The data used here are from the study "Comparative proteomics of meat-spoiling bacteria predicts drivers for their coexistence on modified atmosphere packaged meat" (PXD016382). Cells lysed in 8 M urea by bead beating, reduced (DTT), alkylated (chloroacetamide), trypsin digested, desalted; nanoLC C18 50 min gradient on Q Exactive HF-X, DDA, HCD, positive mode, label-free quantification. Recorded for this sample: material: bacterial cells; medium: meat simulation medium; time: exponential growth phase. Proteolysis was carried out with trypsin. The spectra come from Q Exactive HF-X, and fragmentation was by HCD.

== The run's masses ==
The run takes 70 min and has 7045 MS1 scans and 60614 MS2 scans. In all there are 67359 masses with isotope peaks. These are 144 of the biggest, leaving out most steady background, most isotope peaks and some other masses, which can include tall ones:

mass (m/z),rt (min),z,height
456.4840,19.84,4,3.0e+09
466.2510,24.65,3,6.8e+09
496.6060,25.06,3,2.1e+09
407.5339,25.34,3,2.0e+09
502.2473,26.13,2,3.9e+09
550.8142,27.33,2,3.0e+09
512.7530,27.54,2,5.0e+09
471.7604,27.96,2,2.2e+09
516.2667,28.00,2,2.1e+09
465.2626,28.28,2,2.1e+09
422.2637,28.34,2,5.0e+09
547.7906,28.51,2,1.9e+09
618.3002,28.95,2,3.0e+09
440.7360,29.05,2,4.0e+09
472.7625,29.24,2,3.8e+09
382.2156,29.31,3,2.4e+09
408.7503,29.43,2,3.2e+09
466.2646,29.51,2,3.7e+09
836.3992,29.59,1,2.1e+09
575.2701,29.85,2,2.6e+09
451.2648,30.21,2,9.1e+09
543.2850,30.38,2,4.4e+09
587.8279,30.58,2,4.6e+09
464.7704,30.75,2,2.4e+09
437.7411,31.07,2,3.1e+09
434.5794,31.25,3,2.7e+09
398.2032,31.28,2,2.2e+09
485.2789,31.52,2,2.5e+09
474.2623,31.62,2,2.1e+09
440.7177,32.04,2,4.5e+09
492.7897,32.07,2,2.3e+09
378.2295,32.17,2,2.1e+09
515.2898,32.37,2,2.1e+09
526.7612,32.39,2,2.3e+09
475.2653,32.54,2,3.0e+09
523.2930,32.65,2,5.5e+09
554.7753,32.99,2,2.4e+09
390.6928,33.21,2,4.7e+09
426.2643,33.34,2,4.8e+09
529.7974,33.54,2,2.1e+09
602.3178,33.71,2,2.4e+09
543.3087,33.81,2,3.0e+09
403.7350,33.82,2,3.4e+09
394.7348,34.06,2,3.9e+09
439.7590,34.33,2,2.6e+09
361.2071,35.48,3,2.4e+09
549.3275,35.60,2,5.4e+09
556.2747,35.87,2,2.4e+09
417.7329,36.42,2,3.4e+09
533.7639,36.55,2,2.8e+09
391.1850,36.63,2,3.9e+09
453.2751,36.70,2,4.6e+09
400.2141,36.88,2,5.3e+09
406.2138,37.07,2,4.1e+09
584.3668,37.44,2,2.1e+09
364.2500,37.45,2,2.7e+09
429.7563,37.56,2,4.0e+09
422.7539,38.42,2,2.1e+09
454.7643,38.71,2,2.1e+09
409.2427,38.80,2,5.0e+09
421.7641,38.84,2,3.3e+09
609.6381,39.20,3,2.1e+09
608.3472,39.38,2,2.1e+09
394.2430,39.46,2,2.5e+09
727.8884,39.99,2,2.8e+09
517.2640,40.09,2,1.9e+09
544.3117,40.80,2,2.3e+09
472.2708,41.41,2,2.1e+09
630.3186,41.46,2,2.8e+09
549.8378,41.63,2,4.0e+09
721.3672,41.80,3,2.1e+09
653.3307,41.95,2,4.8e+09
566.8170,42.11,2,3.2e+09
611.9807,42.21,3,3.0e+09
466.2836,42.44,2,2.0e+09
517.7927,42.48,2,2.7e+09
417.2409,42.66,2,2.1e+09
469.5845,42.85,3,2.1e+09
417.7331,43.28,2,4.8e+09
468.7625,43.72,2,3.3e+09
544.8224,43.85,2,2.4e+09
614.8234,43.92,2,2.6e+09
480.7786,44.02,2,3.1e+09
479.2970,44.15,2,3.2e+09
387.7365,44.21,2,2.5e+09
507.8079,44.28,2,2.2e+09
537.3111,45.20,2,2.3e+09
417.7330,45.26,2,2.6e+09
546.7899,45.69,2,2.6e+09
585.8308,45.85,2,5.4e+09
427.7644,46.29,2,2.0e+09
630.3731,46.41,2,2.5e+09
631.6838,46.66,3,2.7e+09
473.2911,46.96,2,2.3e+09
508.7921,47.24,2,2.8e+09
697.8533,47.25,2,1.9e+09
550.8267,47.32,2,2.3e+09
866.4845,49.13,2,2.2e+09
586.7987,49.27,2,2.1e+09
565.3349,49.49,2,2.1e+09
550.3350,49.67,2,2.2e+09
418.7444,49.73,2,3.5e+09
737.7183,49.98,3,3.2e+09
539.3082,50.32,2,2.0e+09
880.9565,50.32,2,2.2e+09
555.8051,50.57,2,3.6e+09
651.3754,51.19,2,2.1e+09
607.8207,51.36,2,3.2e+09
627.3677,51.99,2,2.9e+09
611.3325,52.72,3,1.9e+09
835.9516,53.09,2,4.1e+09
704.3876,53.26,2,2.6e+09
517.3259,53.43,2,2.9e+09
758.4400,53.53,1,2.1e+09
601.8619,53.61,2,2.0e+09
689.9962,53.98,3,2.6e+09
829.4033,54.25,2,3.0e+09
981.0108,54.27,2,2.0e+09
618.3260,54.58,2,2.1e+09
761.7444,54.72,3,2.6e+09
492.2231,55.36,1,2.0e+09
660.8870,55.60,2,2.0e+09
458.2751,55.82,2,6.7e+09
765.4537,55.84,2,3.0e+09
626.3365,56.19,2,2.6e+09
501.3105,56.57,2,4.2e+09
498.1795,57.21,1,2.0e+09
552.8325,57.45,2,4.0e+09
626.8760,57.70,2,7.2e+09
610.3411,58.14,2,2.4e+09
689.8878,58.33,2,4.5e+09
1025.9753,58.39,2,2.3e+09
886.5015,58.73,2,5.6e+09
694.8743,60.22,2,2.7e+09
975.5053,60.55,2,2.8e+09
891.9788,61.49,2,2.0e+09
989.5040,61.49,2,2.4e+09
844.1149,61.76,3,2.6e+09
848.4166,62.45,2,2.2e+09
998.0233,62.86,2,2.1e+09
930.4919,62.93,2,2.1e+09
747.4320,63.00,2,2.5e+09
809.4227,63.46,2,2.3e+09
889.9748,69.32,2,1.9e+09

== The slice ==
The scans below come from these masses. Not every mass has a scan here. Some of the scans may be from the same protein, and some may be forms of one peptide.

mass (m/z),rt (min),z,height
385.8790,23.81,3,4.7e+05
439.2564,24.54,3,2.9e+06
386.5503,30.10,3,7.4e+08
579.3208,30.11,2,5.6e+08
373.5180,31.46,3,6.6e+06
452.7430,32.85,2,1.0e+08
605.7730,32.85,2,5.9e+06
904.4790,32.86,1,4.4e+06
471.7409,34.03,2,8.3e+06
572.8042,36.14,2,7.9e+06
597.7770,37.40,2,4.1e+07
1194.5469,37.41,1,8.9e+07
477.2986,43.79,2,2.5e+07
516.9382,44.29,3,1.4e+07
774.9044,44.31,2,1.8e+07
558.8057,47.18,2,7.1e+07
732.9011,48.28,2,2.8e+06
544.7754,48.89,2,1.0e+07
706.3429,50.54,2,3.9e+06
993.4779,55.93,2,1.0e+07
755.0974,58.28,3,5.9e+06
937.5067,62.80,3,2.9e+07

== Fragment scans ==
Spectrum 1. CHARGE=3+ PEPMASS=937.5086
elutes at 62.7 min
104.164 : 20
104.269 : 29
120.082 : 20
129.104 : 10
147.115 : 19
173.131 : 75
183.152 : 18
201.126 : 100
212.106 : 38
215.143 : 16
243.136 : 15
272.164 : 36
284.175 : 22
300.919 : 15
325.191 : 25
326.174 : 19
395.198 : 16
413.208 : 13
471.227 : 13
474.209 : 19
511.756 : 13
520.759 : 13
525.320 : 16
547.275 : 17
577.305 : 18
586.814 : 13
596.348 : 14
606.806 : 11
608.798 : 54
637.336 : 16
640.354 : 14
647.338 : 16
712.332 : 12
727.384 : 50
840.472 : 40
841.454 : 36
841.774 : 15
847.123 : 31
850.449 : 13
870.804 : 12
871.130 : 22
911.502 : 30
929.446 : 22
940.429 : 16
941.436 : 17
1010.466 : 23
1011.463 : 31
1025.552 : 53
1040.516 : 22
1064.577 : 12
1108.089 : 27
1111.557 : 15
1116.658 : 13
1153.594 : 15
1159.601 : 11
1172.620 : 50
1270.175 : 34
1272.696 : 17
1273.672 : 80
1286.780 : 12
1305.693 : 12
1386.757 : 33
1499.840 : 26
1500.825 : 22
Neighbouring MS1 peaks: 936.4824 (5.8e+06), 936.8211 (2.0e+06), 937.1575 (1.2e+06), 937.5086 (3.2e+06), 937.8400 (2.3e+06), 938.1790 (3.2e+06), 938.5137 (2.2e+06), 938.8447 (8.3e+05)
Assignment: TVAPNLSQGDQTVLLTFNALSDQLHK, 99%
Peak identities:
ion	m/z
y1	147.115
y2	284.175
y4	525.320
y5	640.354
y6	727.384
y7	840.472
y8	911.502
y9	1025.552
y10	1172.620
y10²⁺	586.814
y11	1273.672
y11²⁺	637.336
y12	1386.757
y13	1499.840
y19²⁺	1064.577
y20²⁺	1108.089
y23²⁺	1270.175
y23³⁺	847.123
y24²⁺	1305.693
y24³⁺	870.804
b2	201.126
b3	272.164
b6	596.348
b11	1111.557
y1-H2O	129.104
b9-H2O	850.449
a2	173.131
PN internal	212.106
LT internal	215.143
PNL internal	325.191
immonium F	120.082

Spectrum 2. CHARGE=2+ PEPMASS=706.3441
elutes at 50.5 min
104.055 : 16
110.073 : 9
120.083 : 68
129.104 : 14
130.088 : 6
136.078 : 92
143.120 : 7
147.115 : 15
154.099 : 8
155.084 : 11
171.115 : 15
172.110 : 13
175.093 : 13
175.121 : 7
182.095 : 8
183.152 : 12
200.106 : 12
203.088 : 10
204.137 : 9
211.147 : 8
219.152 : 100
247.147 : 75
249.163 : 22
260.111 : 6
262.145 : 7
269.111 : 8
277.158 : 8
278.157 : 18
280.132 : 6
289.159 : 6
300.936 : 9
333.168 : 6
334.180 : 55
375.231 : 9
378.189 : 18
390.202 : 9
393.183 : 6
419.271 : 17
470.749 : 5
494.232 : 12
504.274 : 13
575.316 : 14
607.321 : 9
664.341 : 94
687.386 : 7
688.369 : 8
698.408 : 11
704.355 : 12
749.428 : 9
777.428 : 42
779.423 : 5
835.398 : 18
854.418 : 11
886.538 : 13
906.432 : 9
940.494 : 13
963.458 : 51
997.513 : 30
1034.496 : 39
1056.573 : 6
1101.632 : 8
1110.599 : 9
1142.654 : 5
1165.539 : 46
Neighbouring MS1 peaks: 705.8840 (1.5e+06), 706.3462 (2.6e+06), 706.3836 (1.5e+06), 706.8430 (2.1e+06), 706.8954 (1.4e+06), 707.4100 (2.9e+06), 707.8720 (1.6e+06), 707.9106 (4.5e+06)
Assignment: FVMAGAMEAEIDK, 99%
Peak identities:
ion	m/z
y1	147.115
y2	262.145
y3	375.231
y4	504.274
y5	575.316
y6	704.355
y7	835.398
y8	906.432
y9	963.458
y10	1034.496
y11	1165.539
b2	247.147
b3	378.189
y1-H2O	129.104
y1-NH3	130.088
a2	219.152
MA-CO internal	175.093
AGA internal	200.106
MA internal	203.088
MAG internal	260.111
immonium M	104.055
immonium F	120.083

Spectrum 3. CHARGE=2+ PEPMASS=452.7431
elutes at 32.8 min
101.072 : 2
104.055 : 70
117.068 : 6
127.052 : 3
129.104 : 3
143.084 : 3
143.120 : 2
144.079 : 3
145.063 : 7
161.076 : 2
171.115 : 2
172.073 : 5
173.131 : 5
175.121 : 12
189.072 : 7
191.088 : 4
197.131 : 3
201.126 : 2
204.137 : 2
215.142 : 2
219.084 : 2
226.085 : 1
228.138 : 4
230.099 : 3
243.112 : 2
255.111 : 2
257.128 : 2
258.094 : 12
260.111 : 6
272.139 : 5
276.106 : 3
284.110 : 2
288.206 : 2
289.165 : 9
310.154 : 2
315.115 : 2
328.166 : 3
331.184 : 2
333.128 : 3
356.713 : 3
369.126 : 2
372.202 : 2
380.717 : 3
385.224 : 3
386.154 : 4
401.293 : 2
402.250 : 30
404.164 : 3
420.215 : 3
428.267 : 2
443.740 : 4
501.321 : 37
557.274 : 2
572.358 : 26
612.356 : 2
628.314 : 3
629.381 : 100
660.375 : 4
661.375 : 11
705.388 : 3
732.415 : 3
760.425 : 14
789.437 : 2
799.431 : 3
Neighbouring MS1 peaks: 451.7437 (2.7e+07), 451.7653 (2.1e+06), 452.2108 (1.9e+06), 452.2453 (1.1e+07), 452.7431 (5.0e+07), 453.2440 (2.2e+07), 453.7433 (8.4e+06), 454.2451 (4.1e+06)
Assignment: GSMGAVINR, 99%
Peak identities:
ion	m/z
y1	175.121
y2	289.165
y3	402.250
y4	501.321
y5	572.358
y6	629.381
y7	760.425
y7²⁺	380.717
b2	145.063
b3	276.106
b4	333.128
b5	404.164
y2-NH3	272.139
y3-NH3	385.224
y6-NH3	612.356
y7-NH3²⁺	372.202
b2-H2O	127.052
b3-H2O	258.094
b4-H2O	315.115
b5-H2O	386.154
a2	117.068
precursor-H2O²⁺	443.740
AV-CO internal	143.120
MG-CO internal	161.076
AV internal	171.115
MG internal	189.072
SM-CO internal	191.088
SM internal	219.084
IN internal	228.138
MGA internal	260.111
immonium M	104.055

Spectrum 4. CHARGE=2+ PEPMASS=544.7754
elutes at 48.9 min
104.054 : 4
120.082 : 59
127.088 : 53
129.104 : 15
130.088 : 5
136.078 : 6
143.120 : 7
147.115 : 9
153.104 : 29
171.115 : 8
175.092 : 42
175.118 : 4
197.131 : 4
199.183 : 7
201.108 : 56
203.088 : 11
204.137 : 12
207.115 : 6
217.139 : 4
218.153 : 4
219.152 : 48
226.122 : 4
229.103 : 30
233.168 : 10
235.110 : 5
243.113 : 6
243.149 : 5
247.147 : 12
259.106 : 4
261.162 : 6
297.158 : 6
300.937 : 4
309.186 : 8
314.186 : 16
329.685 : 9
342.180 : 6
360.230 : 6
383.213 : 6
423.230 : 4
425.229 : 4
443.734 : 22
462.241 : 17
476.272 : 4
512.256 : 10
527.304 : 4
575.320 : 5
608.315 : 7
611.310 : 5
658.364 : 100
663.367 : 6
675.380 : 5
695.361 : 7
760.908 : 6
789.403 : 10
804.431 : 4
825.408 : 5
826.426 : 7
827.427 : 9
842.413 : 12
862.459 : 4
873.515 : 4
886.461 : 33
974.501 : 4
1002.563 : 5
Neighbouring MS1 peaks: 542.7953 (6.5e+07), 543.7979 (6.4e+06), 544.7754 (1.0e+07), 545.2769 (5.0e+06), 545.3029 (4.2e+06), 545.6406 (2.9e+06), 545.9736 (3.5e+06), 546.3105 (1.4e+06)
Assignment: AMPMPVWEK, 99%
Peak identities:
ion	m/z
y1	147.115
y3	462.241
y5	658.364
y5²⁺	329.685
y6	789.403
y7	886.461
y7²⁺	443.734
b2	203.088
y1-H2O	129.104
y1-NH3	130.088
a2	175.092
PVW internal	383.213
PMPV internal	425.229
PVWE internal	512.256
PMPVW internal	611.310
immonium M	104.054

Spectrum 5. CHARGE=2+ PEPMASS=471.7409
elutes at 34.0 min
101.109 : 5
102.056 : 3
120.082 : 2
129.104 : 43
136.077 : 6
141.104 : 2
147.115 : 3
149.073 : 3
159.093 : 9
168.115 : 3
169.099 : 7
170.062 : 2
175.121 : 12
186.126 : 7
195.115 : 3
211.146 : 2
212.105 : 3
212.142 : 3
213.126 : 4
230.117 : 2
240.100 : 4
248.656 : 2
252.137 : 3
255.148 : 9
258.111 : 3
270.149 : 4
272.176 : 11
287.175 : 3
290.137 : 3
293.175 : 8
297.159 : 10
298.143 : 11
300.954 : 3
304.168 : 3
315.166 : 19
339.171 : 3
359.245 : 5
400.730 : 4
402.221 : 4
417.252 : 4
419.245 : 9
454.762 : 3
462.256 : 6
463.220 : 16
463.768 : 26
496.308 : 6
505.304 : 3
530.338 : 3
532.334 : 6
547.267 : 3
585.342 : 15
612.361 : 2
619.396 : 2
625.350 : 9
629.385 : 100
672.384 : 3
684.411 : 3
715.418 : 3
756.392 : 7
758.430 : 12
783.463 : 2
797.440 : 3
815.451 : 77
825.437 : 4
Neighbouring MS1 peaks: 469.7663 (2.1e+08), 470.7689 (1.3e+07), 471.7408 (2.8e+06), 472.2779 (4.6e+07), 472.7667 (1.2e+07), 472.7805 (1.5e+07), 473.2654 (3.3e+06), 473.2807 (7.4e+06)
Assignment: WMEHALR, 90%
Peak identities:
ion	m/z
y1	175.121
y3	359.245
y4	496.308
y4²⁺	248.656
y5	625.350
y6	756.392
a2	290.137
immonium E	102.056
immonium W	159.093
Looks chimeric with: KGEPIFPR (2+), giving b2 186.126, y2 272.176, y3 419.245, y4 532.334, y5 629.385, b6 672.384, y6 758.430, y7 815.451

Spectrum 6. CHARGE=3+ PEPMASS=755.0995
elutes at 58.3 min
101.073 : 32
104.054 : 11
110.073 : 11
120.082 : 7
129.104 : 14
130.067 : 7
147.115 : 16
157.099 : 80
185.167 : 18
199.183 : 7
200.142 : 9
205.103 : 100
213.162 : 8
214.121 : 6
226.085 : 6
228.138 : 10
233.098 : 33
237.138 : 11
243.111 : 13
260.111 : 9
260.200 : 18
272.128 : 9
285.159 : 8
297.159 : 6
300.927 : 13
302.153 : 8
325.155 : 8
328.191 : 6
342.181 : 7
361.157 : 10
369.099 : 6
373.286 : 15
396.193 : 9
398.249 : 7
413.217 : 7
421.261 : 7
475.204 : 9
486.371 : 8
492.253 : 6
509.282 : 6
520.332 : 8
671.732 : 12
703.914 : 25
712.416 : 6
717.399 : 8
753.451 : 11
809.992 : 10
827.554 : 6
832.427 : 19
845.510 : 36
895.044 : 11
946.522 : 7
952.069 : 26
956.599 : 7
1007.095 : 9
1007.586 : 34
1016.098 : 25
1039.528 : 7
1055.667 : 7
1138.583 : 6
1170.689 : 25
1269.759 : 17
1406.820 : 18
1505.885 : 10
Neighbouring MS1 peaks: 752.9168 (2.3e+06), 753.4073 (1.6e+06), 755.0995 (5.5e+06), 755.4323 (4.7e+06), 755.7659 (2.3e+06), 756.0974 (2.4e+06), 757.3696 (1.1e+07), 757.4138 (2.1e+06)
Assignment: TMQNVAIVHVDVENNLLLLK, 99%
Peak identities:
ion	m/z
y1	147.115
y2	260.200
y3	373.286
y4	486.371
y7	827.554
y8	956.599
y9	1055.667
y10	1170.689
y11	1269.759
y12	1406.820
y12²⁺	703.914
y13	1505.885
y13²⁺	753.451
y14²⁺	809.992
y15²⁺	845.510
y16²⁺	895.044
y17²⁺	952.069
y18²⁺	1016.098
b2	233.098
b3	361.157
b4	475.204
y1-H2O	129.104
y18-H2O²⁺	1007.095
y18-NH3²⁺	1007.586
a2	205.103
IV-CO internal	185.167
NL-CO internal	200.142
IV internal	213.162
NV internal	214.121
NL internal	228.138
VH internal	237.138
QN internal	243.111
MQ internal	260.111
NVA internal	285.159
QNV internal	342.181
NVAI internal	398.249
QNVA internal	413.217
AIVH internal	421.261
immonium Q	101.073
immonium M	104.054
immonium H	110.073

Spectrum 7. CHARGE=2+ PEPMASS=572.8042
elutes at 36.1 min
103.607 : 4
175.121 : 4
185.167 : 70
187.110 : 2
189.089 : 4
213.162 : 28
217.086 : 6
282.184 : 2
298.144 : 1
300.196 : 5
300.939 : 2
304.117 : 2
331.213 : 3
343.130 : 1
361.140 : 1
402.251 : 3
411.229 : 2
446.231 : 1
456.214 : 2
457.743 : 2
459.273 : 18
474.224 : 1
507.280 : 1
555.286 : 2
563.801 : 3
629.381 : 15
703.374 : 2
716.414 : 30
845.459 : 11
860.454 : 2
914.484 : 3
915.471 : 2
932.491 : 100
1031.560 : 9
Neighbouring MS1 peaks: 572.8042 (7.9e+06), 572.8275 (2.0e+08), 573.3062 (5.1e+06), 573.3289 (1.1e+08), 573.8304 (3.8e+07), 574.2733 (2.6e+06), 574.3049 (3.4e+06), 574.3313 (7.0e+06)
Assignment: QAEIDELQAK, 60%
Peak identities:
ion	m/z
y6	703.374
precursor-H2O²⁺	563.801

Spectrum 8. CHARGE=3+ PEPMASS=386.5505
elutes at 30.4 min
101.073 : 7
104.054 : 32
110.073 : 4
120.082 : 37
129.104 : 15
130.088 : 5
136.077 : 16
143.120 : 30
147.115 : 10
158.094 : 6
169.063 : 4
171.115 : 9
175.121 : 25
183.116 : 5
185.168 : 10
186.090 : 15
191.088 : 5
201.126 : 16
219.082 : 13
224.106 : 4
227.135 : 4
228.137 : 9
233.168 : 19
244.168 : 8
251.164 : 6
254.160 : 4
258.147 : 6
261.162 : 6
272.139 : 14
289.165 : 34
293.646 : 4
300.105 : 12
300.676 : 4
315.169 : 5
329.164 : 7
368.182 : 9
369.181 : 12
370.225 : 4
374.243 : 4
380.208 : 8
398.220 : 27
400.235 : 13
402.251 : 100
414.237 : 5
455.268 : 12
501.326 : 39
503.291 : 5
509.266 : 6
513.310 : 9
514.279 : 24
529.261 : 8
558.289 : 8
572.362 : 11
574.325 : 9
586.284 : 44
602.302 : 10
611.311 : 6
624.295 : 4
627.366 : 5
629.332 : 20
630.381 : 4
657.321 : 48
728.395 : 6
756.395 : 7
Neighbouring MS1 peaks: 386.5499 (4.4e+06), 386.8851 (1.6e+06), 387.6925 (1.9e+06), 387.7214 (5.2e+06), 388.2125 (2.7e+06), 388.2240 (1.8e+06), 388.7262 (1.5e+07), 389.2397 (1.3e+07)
Against scan 3, this peptide measures about 253.16 Da heavier. The peaks in common include that scan's y1, y2, y3 and y5. Shifted by that mass: scan 3's b2 to 398.220 (b4 here), b3 to 529.261 (b5 here), b4 to 586.284 (b6 here), b5 to 657.321 (b7 here).
Assignment: RPGSMGAVINR, 99%
Peak identities:
ion	m/z
y1	175.121
y2	289.165
y3	402.251
y4²⁺	251.164
y5	572.362
b4	398.220
b5	529.261
b6	586.284
b6²⁺	293.646
b7	657.321
b7²⁺	329.164
b8	756.395
y1-NH3	158.094
y2-NH3	272.139
b4-H2O	380.208
a4	370.225
a6	558.289
a8	728.395
AV-CO internal	143.120
AV internal	171.115
SM-CO internal	191.088
SM internal	219.082
IN internal	228.137
immonium M	104.054
Looks chimeric with: KVADVAAEVQK (3+), giving y1 147.115, y3 374.243, b4 414.237, y4 503.291, b5 513.310, y5 574.325

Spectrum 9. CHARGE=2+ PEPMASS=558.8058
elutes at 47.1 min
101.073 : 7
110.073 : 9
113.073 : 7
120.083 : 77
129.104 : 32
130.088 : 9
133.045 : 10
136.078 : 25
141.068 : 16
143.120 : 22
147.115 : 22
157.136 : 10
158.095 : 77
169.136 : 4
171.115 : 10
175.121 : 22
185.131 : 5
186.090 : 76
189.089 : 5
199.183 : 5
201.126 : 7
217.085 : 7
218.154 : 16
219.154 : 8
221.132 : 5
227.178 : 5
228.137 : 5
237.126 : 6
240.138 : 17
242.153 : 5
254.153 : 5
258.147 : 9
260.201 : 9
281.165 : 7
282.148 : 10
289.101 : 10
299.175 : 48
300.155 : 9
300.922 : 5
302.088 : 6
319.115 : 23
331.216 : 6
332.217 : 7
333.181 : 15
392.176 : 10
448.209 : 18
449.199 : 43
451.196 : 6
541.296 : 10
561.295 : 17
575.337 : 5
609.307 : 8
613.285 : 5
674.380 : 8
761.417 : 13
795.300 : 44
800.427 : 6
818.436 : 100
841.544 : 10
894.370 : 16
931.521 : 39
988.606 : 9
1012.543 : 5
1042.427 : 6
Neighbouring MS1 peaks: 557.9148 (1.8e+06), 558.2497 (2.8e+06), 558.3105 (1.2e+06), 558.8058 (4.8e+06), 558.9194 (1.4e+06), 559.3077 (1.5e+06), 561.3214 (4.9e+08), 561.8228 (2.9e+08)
Assignment: NAIGSIIDDAK, 99%
Peak identities:
ion	m/z
y1	147.115
y2	218.154
y3	333.181
y4	448.209
y5	561.295
y6	674.380
y7	761.417
y8	818.436
y9	931.521
b2	186.090
b3	299.175
y1-H2O	129.104
y1-NH3	130.088
y2-NH3	201.126
y8-H2O	800.427
b3-H2O	281.165
b3-NH3	282.148
a2	158.095
IG-CO internal	143.120
AI-CO internal	157.136
IG internal	171.115
AI internal	185.131
II-CO internal	199.183
II internal	227.178
IGS-H2O internal	240.138
AIG internal	242.153
IGS internal	258.147

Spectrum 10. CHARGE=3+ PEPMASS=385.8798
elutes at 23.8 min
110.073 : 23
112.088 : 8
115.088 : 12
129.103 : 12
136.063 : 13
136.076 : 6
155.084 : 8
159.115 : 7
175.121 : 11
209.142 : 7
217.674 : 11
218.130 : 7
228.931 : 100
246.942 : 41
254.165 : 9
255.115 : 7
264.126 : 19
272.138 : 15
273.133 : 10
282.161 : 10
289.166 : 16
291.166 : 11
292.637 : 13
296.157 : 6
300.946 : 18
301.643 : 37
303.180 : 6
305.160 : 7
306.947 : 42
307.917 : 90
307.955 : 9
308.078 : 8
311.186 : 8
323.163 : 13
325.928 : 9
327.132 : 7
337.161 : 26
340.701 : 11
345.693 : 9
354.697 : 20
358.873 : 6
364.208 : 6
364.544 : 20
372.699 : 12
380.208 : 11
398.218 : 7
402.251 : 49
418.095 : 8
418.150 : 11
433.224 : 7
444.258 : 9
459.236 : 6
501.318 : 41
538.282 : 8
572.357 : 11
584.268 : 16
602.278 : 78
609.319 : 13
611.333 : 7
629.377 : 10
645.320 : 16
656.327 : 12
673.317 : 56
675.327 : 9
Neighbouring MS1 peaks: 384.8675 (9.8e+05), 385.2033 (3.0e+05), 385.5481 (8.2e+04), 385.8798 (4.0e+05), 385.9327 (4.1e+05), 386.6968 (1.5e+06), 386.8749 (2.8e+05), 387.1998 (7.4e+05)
Assignment: unidentified

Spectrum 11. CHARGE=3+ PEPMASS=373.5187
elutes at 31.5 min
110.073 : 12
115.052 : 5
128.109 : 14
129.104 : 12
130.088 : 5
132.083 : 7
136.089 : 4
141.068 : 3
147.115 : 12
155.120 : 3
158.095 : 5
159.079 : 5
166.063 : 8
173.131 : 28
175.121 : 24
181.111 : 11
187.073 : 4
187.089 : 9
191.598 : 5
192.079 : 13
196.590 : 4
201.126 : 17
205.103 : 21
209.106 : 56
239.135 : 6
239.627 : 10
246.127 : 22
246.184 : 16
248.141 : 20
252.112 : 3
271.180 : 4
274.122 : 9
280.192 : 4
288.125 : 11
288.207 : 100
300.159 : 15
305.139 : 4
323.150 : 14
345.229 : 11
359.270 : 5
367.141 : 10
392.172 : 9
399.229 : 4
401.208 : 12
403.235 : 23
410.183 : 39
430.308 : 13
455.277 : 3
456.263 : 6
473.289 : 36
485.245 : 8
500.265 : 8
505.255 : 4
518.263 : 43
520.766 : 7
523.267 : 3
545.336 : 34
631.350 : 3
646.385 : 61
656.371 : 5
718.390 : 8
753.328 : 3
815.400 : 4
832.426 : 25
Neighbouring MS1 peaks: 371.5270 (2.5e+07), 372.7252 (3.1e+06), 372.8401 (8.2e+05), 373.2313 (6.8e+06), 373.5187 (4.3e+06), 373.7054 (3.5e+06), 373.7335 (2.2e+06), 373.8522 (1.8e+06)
Assignment: EVGSDLDDIR, 90%
Peak identities:
ion	m/z
y1	175.121
y2	288.207
y3	403.235
y4	518.263
y5	631.350
y1-NH3	158.095
y2-NH3	271.180
y7-H2O	815.400
a2	201.126
Looks chimeric with: VTDALVK (2+), giving y1 147.115, y2 246.184, y3 359.270, y4 430.308, y5 545.336, y6 646.385

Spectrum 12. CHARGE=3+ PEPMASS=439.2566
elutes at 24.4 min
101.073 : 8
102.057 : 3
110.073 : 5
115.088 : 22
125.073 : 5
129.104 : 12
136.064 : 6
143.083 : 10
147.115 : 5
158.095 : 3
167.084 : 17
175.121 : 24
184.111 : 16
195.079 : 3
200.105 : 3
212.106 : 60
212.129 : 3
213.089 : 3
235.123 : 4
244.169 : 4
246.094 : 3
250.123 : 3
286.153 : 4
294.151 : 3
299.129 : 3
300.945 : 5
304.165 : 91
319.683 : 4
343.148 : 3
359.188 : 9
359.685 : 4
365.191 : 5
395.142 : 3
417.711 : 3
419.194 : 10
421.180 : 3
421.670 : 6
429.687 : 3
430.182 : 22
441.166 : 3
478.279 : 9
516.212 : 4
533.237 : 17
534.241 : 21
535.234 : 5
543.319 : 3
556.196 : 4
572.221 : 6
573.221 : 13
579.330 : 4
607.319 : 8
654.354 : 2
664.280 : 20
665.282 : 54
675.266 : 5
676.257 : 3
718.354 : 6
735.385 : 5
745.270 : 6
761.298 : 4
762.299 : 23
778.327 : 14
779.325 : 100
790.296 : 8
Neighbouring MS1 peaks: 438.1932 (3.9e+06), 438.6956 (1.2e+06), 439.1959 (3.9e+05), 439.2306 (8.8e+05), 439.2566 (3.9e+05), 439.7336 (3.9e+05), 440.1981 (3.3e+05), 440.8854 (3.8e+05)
Assignment: unassigned

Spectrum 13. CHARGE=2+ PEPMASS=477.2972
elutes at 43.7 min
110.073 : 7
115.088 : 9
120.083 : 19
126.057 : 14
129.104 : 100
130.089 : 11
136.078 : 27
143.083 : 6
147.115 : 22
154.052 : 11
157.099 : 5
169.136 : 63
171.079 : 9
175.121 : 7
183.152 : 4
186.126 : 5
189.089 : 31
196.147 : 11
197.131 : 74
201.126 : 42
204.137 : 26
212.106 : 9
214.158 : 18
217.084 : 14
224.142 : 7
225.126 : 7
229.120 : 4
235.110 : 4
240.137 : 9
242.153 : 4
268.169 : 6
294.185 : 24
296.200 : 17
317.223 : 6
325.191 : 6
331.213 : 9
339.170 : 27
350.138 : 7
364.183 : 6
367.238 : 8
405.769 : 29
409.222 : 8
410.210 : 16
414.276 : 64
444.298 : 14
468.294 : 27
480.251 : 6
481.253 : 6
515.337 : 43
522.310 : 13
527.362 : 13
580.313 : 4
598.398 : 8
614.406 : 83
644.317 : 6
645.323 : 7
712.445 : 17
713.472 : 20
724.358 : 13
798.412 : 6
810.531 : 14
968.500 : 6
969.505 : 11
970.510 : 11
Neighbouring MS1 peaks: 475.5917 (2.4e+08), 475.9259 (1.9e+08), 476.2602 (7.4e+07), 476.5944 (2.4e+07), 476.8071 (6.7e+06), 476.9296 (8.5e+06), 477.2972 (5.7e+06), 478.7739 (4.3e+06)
Assignment: QLNALPLGK, 99%
Peak identities:
ion	m/z
y1	147.115
y2	204.137
y3	317.223
y4	414.276
y5	527.362
y6	598.398
y7	712.445
b2	242.153
y1-H2O	129.104
y1-NH3	130.089
y2-H2O	186.126
b2-H2O	224.142
b2-NH3	225.126
b3-NH3	339.170
b4-H2O	409.222
b4-NH3	410.210
b5-H2O	522.310
a2	214.158
precursor-H2O²⁺	468.294
PLG internal	268.169

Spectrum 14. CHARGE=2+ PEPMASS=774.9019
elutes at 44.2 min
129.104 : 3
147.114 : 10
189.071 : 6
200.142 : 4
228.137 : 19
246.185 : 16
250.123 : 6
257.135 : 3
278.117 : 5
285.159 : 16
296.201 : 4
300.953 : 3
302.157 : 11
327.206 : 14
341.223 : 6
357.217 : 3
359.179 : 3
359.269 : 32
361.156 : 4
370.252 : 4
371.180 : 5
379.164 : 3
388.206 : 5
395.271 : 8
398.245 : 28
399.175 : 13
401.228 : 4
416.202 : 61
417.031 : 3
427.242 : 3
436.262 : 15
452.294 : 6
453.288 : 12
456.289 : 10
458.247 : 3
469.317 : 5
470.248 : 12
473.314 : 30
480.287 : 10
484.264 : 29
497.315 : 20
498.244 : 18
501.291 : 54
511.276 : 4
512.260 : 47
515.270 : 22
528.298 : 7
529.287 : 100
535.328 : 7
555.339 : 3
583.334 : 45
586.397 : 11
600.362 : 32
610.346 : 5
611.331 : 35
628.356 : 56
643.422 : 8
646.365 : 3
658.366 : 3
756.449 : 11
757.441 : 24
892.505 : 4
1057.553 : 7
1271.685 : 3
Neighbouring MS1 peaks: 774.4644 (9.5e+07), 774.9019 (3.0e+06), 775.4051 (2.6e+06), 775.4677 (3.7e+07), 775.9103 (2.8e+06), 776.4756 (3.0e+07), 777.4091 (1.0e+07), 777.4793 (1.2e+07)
Assignment: NYTISGNASLPHFK, 90%
Peak identities:
ion	m/z
y1	147.114
y4	528.298
y10	1057.553
y12	1271.685
b2	278.117
b3	379.164
y1-H2O	129.104
y4-NH3	511.276
b3-H2O	361.156
a2	250.123

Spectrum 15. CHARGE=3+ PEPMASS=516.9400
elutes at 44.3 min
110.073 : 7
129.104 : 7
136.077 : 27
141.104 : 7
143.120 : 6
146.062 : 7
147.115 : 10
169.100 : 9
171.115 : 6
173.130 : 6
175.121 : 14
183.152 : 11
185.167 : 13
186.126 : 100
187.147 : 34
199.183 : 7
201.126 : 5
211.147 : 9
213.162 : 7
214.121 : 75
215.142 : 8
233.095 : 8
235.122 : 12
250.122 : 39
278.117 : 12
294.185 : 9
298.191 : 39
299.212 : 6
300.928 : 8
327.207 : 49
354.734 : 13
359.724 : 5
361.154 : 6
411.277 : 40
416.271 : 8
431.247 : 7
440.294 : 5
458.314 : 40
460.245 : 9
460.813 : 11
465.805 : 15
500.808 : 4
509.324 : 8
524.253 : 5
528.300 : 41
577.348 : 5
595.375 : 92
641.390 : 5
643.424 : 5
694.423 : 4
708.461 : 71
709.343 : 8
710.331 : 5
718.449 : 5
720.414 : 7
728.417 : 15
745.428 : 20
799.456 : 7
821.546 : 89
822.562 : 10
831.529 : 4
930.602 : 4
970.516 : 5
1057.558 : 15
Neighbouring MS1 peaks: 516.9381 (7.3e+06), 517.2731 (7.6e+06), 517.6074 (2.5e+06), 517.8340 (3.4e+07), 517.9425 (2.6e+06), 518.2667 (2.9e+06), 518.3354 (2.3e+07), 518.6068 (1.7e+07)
Same neutral mass as scan 14, in a different charge state and at about the same time. Recurring here: scan 14's b2, y1, y4 and y10.
Assignment: NYTISGNASLPHFK, 99%
Peak identities:
ion	m/z
y1	147.115
y2	294.185
y3	431.247
y4	528.300
y5	641.390
y6	728.417
y7	799.456
y9	970.516
y10	1057.558
b2	278.117
y1-H2O	129.104
b3-H2O	361.154
a2	250.122
immonium H	110.073
immonium Y	136.077

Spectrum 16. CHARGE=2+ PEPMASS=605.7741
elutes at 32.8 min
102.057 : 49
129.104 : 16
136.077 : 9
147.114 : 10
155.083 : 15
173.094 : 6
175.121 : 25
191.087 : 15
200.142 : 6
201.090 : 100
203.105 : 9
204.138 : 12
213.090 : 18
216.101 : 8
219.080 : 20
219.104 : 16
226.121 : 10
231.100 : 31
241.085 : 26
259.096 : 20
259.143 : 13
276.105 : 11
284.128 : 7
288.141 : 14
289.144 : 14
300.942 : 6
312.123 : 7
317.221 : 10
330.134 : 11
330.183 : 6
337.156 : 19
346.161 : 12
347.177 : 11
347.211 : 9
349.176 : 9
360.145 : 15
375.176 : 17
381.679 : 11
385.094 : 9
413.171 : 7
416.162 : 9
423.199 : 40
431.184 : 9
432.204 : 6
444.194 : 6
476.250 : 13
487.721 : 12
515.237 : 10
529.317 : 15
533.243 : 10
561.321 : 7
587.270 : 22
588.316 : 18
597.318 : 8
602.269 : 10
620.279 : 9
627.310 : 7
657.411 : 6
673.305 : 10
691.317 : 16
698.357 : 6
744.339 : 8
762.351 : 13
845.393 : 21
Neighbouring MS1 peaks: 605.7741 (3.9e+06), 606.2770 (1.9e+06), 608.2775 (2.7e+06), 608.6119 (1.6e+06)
Assignment: M[+15.9949]AGVSASAATEEA, 99%
Peak identities:
ion	m/z
y2	219.104
b2	219.080
b3	276.105
b4	375.176
b6	533.243
b7	620.279
b8	691.317
b9	762.351
y2-H2O	201.090
y3-H2O	330.134
y4-H2O	431.184
b2-CH4SO	155.083
b5-H2O	444.194
b6-H2O	515.237
b7-H2O	602.269
b8-H2O	673.305
b9-CH4SO	698.357
b9-H2O	744.339
b10-H2O	845.393
a2	191.087
a4	347.177
TEE internal	360.145
immonium E	102.057

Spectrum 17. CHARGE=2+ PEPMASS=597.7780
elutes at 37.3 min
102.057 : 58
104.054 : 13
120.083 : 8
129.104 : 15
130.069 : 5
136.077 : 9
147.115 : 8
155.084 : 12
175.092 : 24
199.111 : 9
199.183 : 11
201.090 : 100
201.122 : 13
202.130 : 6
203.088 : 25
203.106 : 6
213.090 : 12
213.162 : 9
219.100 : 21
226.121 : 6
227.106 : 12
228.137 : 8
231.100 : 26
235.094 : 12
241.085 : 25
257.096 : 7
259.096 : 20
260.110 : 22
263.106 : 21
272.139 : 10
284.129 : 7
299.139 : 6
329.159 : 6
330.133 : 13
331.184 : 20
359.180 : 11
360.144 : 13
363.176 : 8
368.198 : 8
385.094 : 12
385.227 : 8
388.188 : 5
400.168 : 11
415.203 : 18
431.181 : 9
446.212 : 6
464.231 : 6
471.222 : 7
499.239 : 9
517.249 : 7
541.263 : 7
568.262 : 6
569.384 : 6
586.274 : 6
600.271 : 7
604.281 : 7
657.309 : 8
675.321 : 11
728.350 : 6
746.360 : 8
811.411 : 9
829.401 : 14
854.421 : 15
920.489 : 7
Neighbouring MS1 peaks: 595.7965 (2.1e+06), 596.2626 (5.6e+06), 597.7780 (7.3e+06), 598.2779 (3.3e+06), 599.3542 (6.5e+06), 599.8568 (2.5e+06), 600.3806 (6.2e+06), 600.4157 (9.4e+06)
Relative to scan 16, the neutral mass is about 15.99 Da lighter. Shared peaks include scan 16's y2. Shifted by that mass: that scan's b2 to 203.088, b3 to 260.110, b4 to 359.180, b6 to 517.249, b7 to 604.281.
Assignment: MAGVSASAATEEA, 99%
Peak identities:
ion	m/z
y2	219.100
b2	203.088
b3	260.110
b4	359.180
b5	446.212
b6	517.249
b7	604.281
b8	675.321
b9	746.360
y2-H2O	201.090
y3-H2O	330.133
y4-H2O	431.181
b6-H2O	499.239
b7-H2O	586.274
b8-H2O	657.309
b9-H2O	728.350
b10-H2O	829.401
a2	175.092
a4	331.184
AGV internal	228.137
TEE internal	360.144
immonium E	102.057
immonium M	104.054

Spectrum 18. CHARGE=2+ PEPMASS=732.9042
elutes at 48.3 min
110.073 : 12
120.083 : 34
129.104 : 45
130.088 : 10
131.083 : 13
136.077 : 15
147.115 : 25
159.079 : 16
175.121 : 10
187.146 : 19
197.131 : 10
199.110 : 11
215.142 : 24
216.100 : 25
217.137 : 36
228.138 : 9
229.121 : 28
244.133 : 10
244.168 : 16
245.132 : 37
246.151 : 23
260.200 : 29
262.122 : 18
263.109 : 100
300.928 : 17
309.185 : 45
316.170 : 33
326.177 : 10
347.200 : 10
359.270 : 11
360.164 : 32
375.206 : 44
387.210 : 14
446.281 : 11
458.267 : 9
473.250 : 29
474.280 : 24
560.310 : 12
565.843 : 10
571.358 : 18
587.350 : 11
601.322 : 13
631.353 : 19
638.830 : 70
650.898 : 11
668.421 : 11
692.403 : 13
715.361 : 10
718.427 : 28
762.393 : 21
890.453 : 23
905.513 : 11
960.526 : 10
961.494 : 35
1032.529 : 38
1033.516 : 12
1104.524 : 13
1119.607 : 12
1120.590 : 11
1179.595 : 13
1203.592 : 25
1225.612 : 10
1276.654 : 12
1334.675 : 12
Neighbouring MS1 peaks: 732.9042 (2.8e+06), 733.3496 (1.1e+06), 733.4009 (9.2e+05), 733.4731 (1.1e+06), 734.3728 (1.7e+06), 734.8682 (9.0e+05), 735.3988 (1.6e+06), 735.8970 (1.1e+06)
Assignment: ITDKLFNQGTTNL, 90%
Peak identities:
ion	m/z
b2	215.142
b4	458.267
b6	718.427
b8	960.526
y2-NH3	229.121
y12-NH3	1334.675
b2-H2O	197.131
b11-H2O²⁺	601.322
a2	187.146
immonium F	120.083

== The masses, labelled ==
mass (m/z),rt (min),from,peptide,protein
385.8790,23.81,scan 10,unknown,-
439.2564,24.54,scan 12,unknown,-
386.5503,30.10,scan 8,RPGSMGAVINR,rplC
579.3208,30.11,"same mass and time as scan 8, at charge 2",RPGSMGAVINR,rplC
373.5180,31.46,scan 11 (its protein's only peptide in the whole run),EVGSDLDDIR,YtxH domain-containing protein (A0AAW9K207) (rests on one peptide)
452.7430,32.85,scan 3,GSMGAVINR,rplC
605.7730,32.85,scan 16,M[+15.9949]AGVSASAATEEA,rplC
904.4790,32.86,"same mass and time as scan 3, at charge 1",GSMGAVINR,rplC
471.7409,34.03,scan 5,WMEHALR,mraZ
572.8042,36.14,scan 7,QAEIDELQAK (uncertain),"Cell division protein ZapA (A0A9Q3XT44), if the peptide is right"
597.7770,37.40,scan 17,MAGVSASAATEEA,rplC
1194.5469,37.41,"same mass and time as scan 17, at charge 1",MAGVSASAATEEA,rplC
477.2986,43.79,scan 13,QLNALPLGK,mraZ
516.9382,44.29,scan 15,NYTISGNASLPHFK,Cell division protein ZapA (A0A9Q3XT44)
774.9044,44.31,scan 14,NYTISGNASLPHFK,Cell division protein ZapA (A0A9Q3XT44)
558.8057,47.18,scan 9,NAIGSIIDDAK,Cell division protein ZapA (A0A9Q3XT44)
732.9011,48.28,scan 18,ITDKLFNQGTTNL,Cell division protein ZapA (A0A9Q3XT44)
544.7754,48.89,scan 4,AMPMPVWEK,mraZ
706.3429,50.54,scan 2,FVMAGAMEAEIDK,mraZ
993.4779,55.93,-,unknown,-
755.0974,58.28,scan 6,TMQNVAIVHVDVENNLLLLK,rplC
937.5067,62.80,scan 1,TVAPNLSQGDQTVLLTFNALSDQLHK,Cell division protein ZapA (A0A9Q3XT44)

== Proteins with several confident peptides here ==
- Scans 1, 9, 14, 15 and 18: 4 peptides of Cell division protein ZapA (C122C_0927, A0A9Q3XT44). These scans cover residues 18-31, 46-71, 103-113 and 120-132 of its 132 residues. Scan 7 may belong here too.
- Scans 2, 4, 5 and 13: 4 peptides of Transcriptional regulator MraZ (mraZ, A0ABM9UYZ5). These scans cover residues 35-50, 54-62 and 71-83 of its 143 residues.
- Scans 3, 6, 8, 16 and 17: 4 peptides of Large ribosomal subunit protein uL3 (rplC, A0A9Q3SXV7). These scans cover residues 141-151, 168-187 and 215-227 of its 227 residues.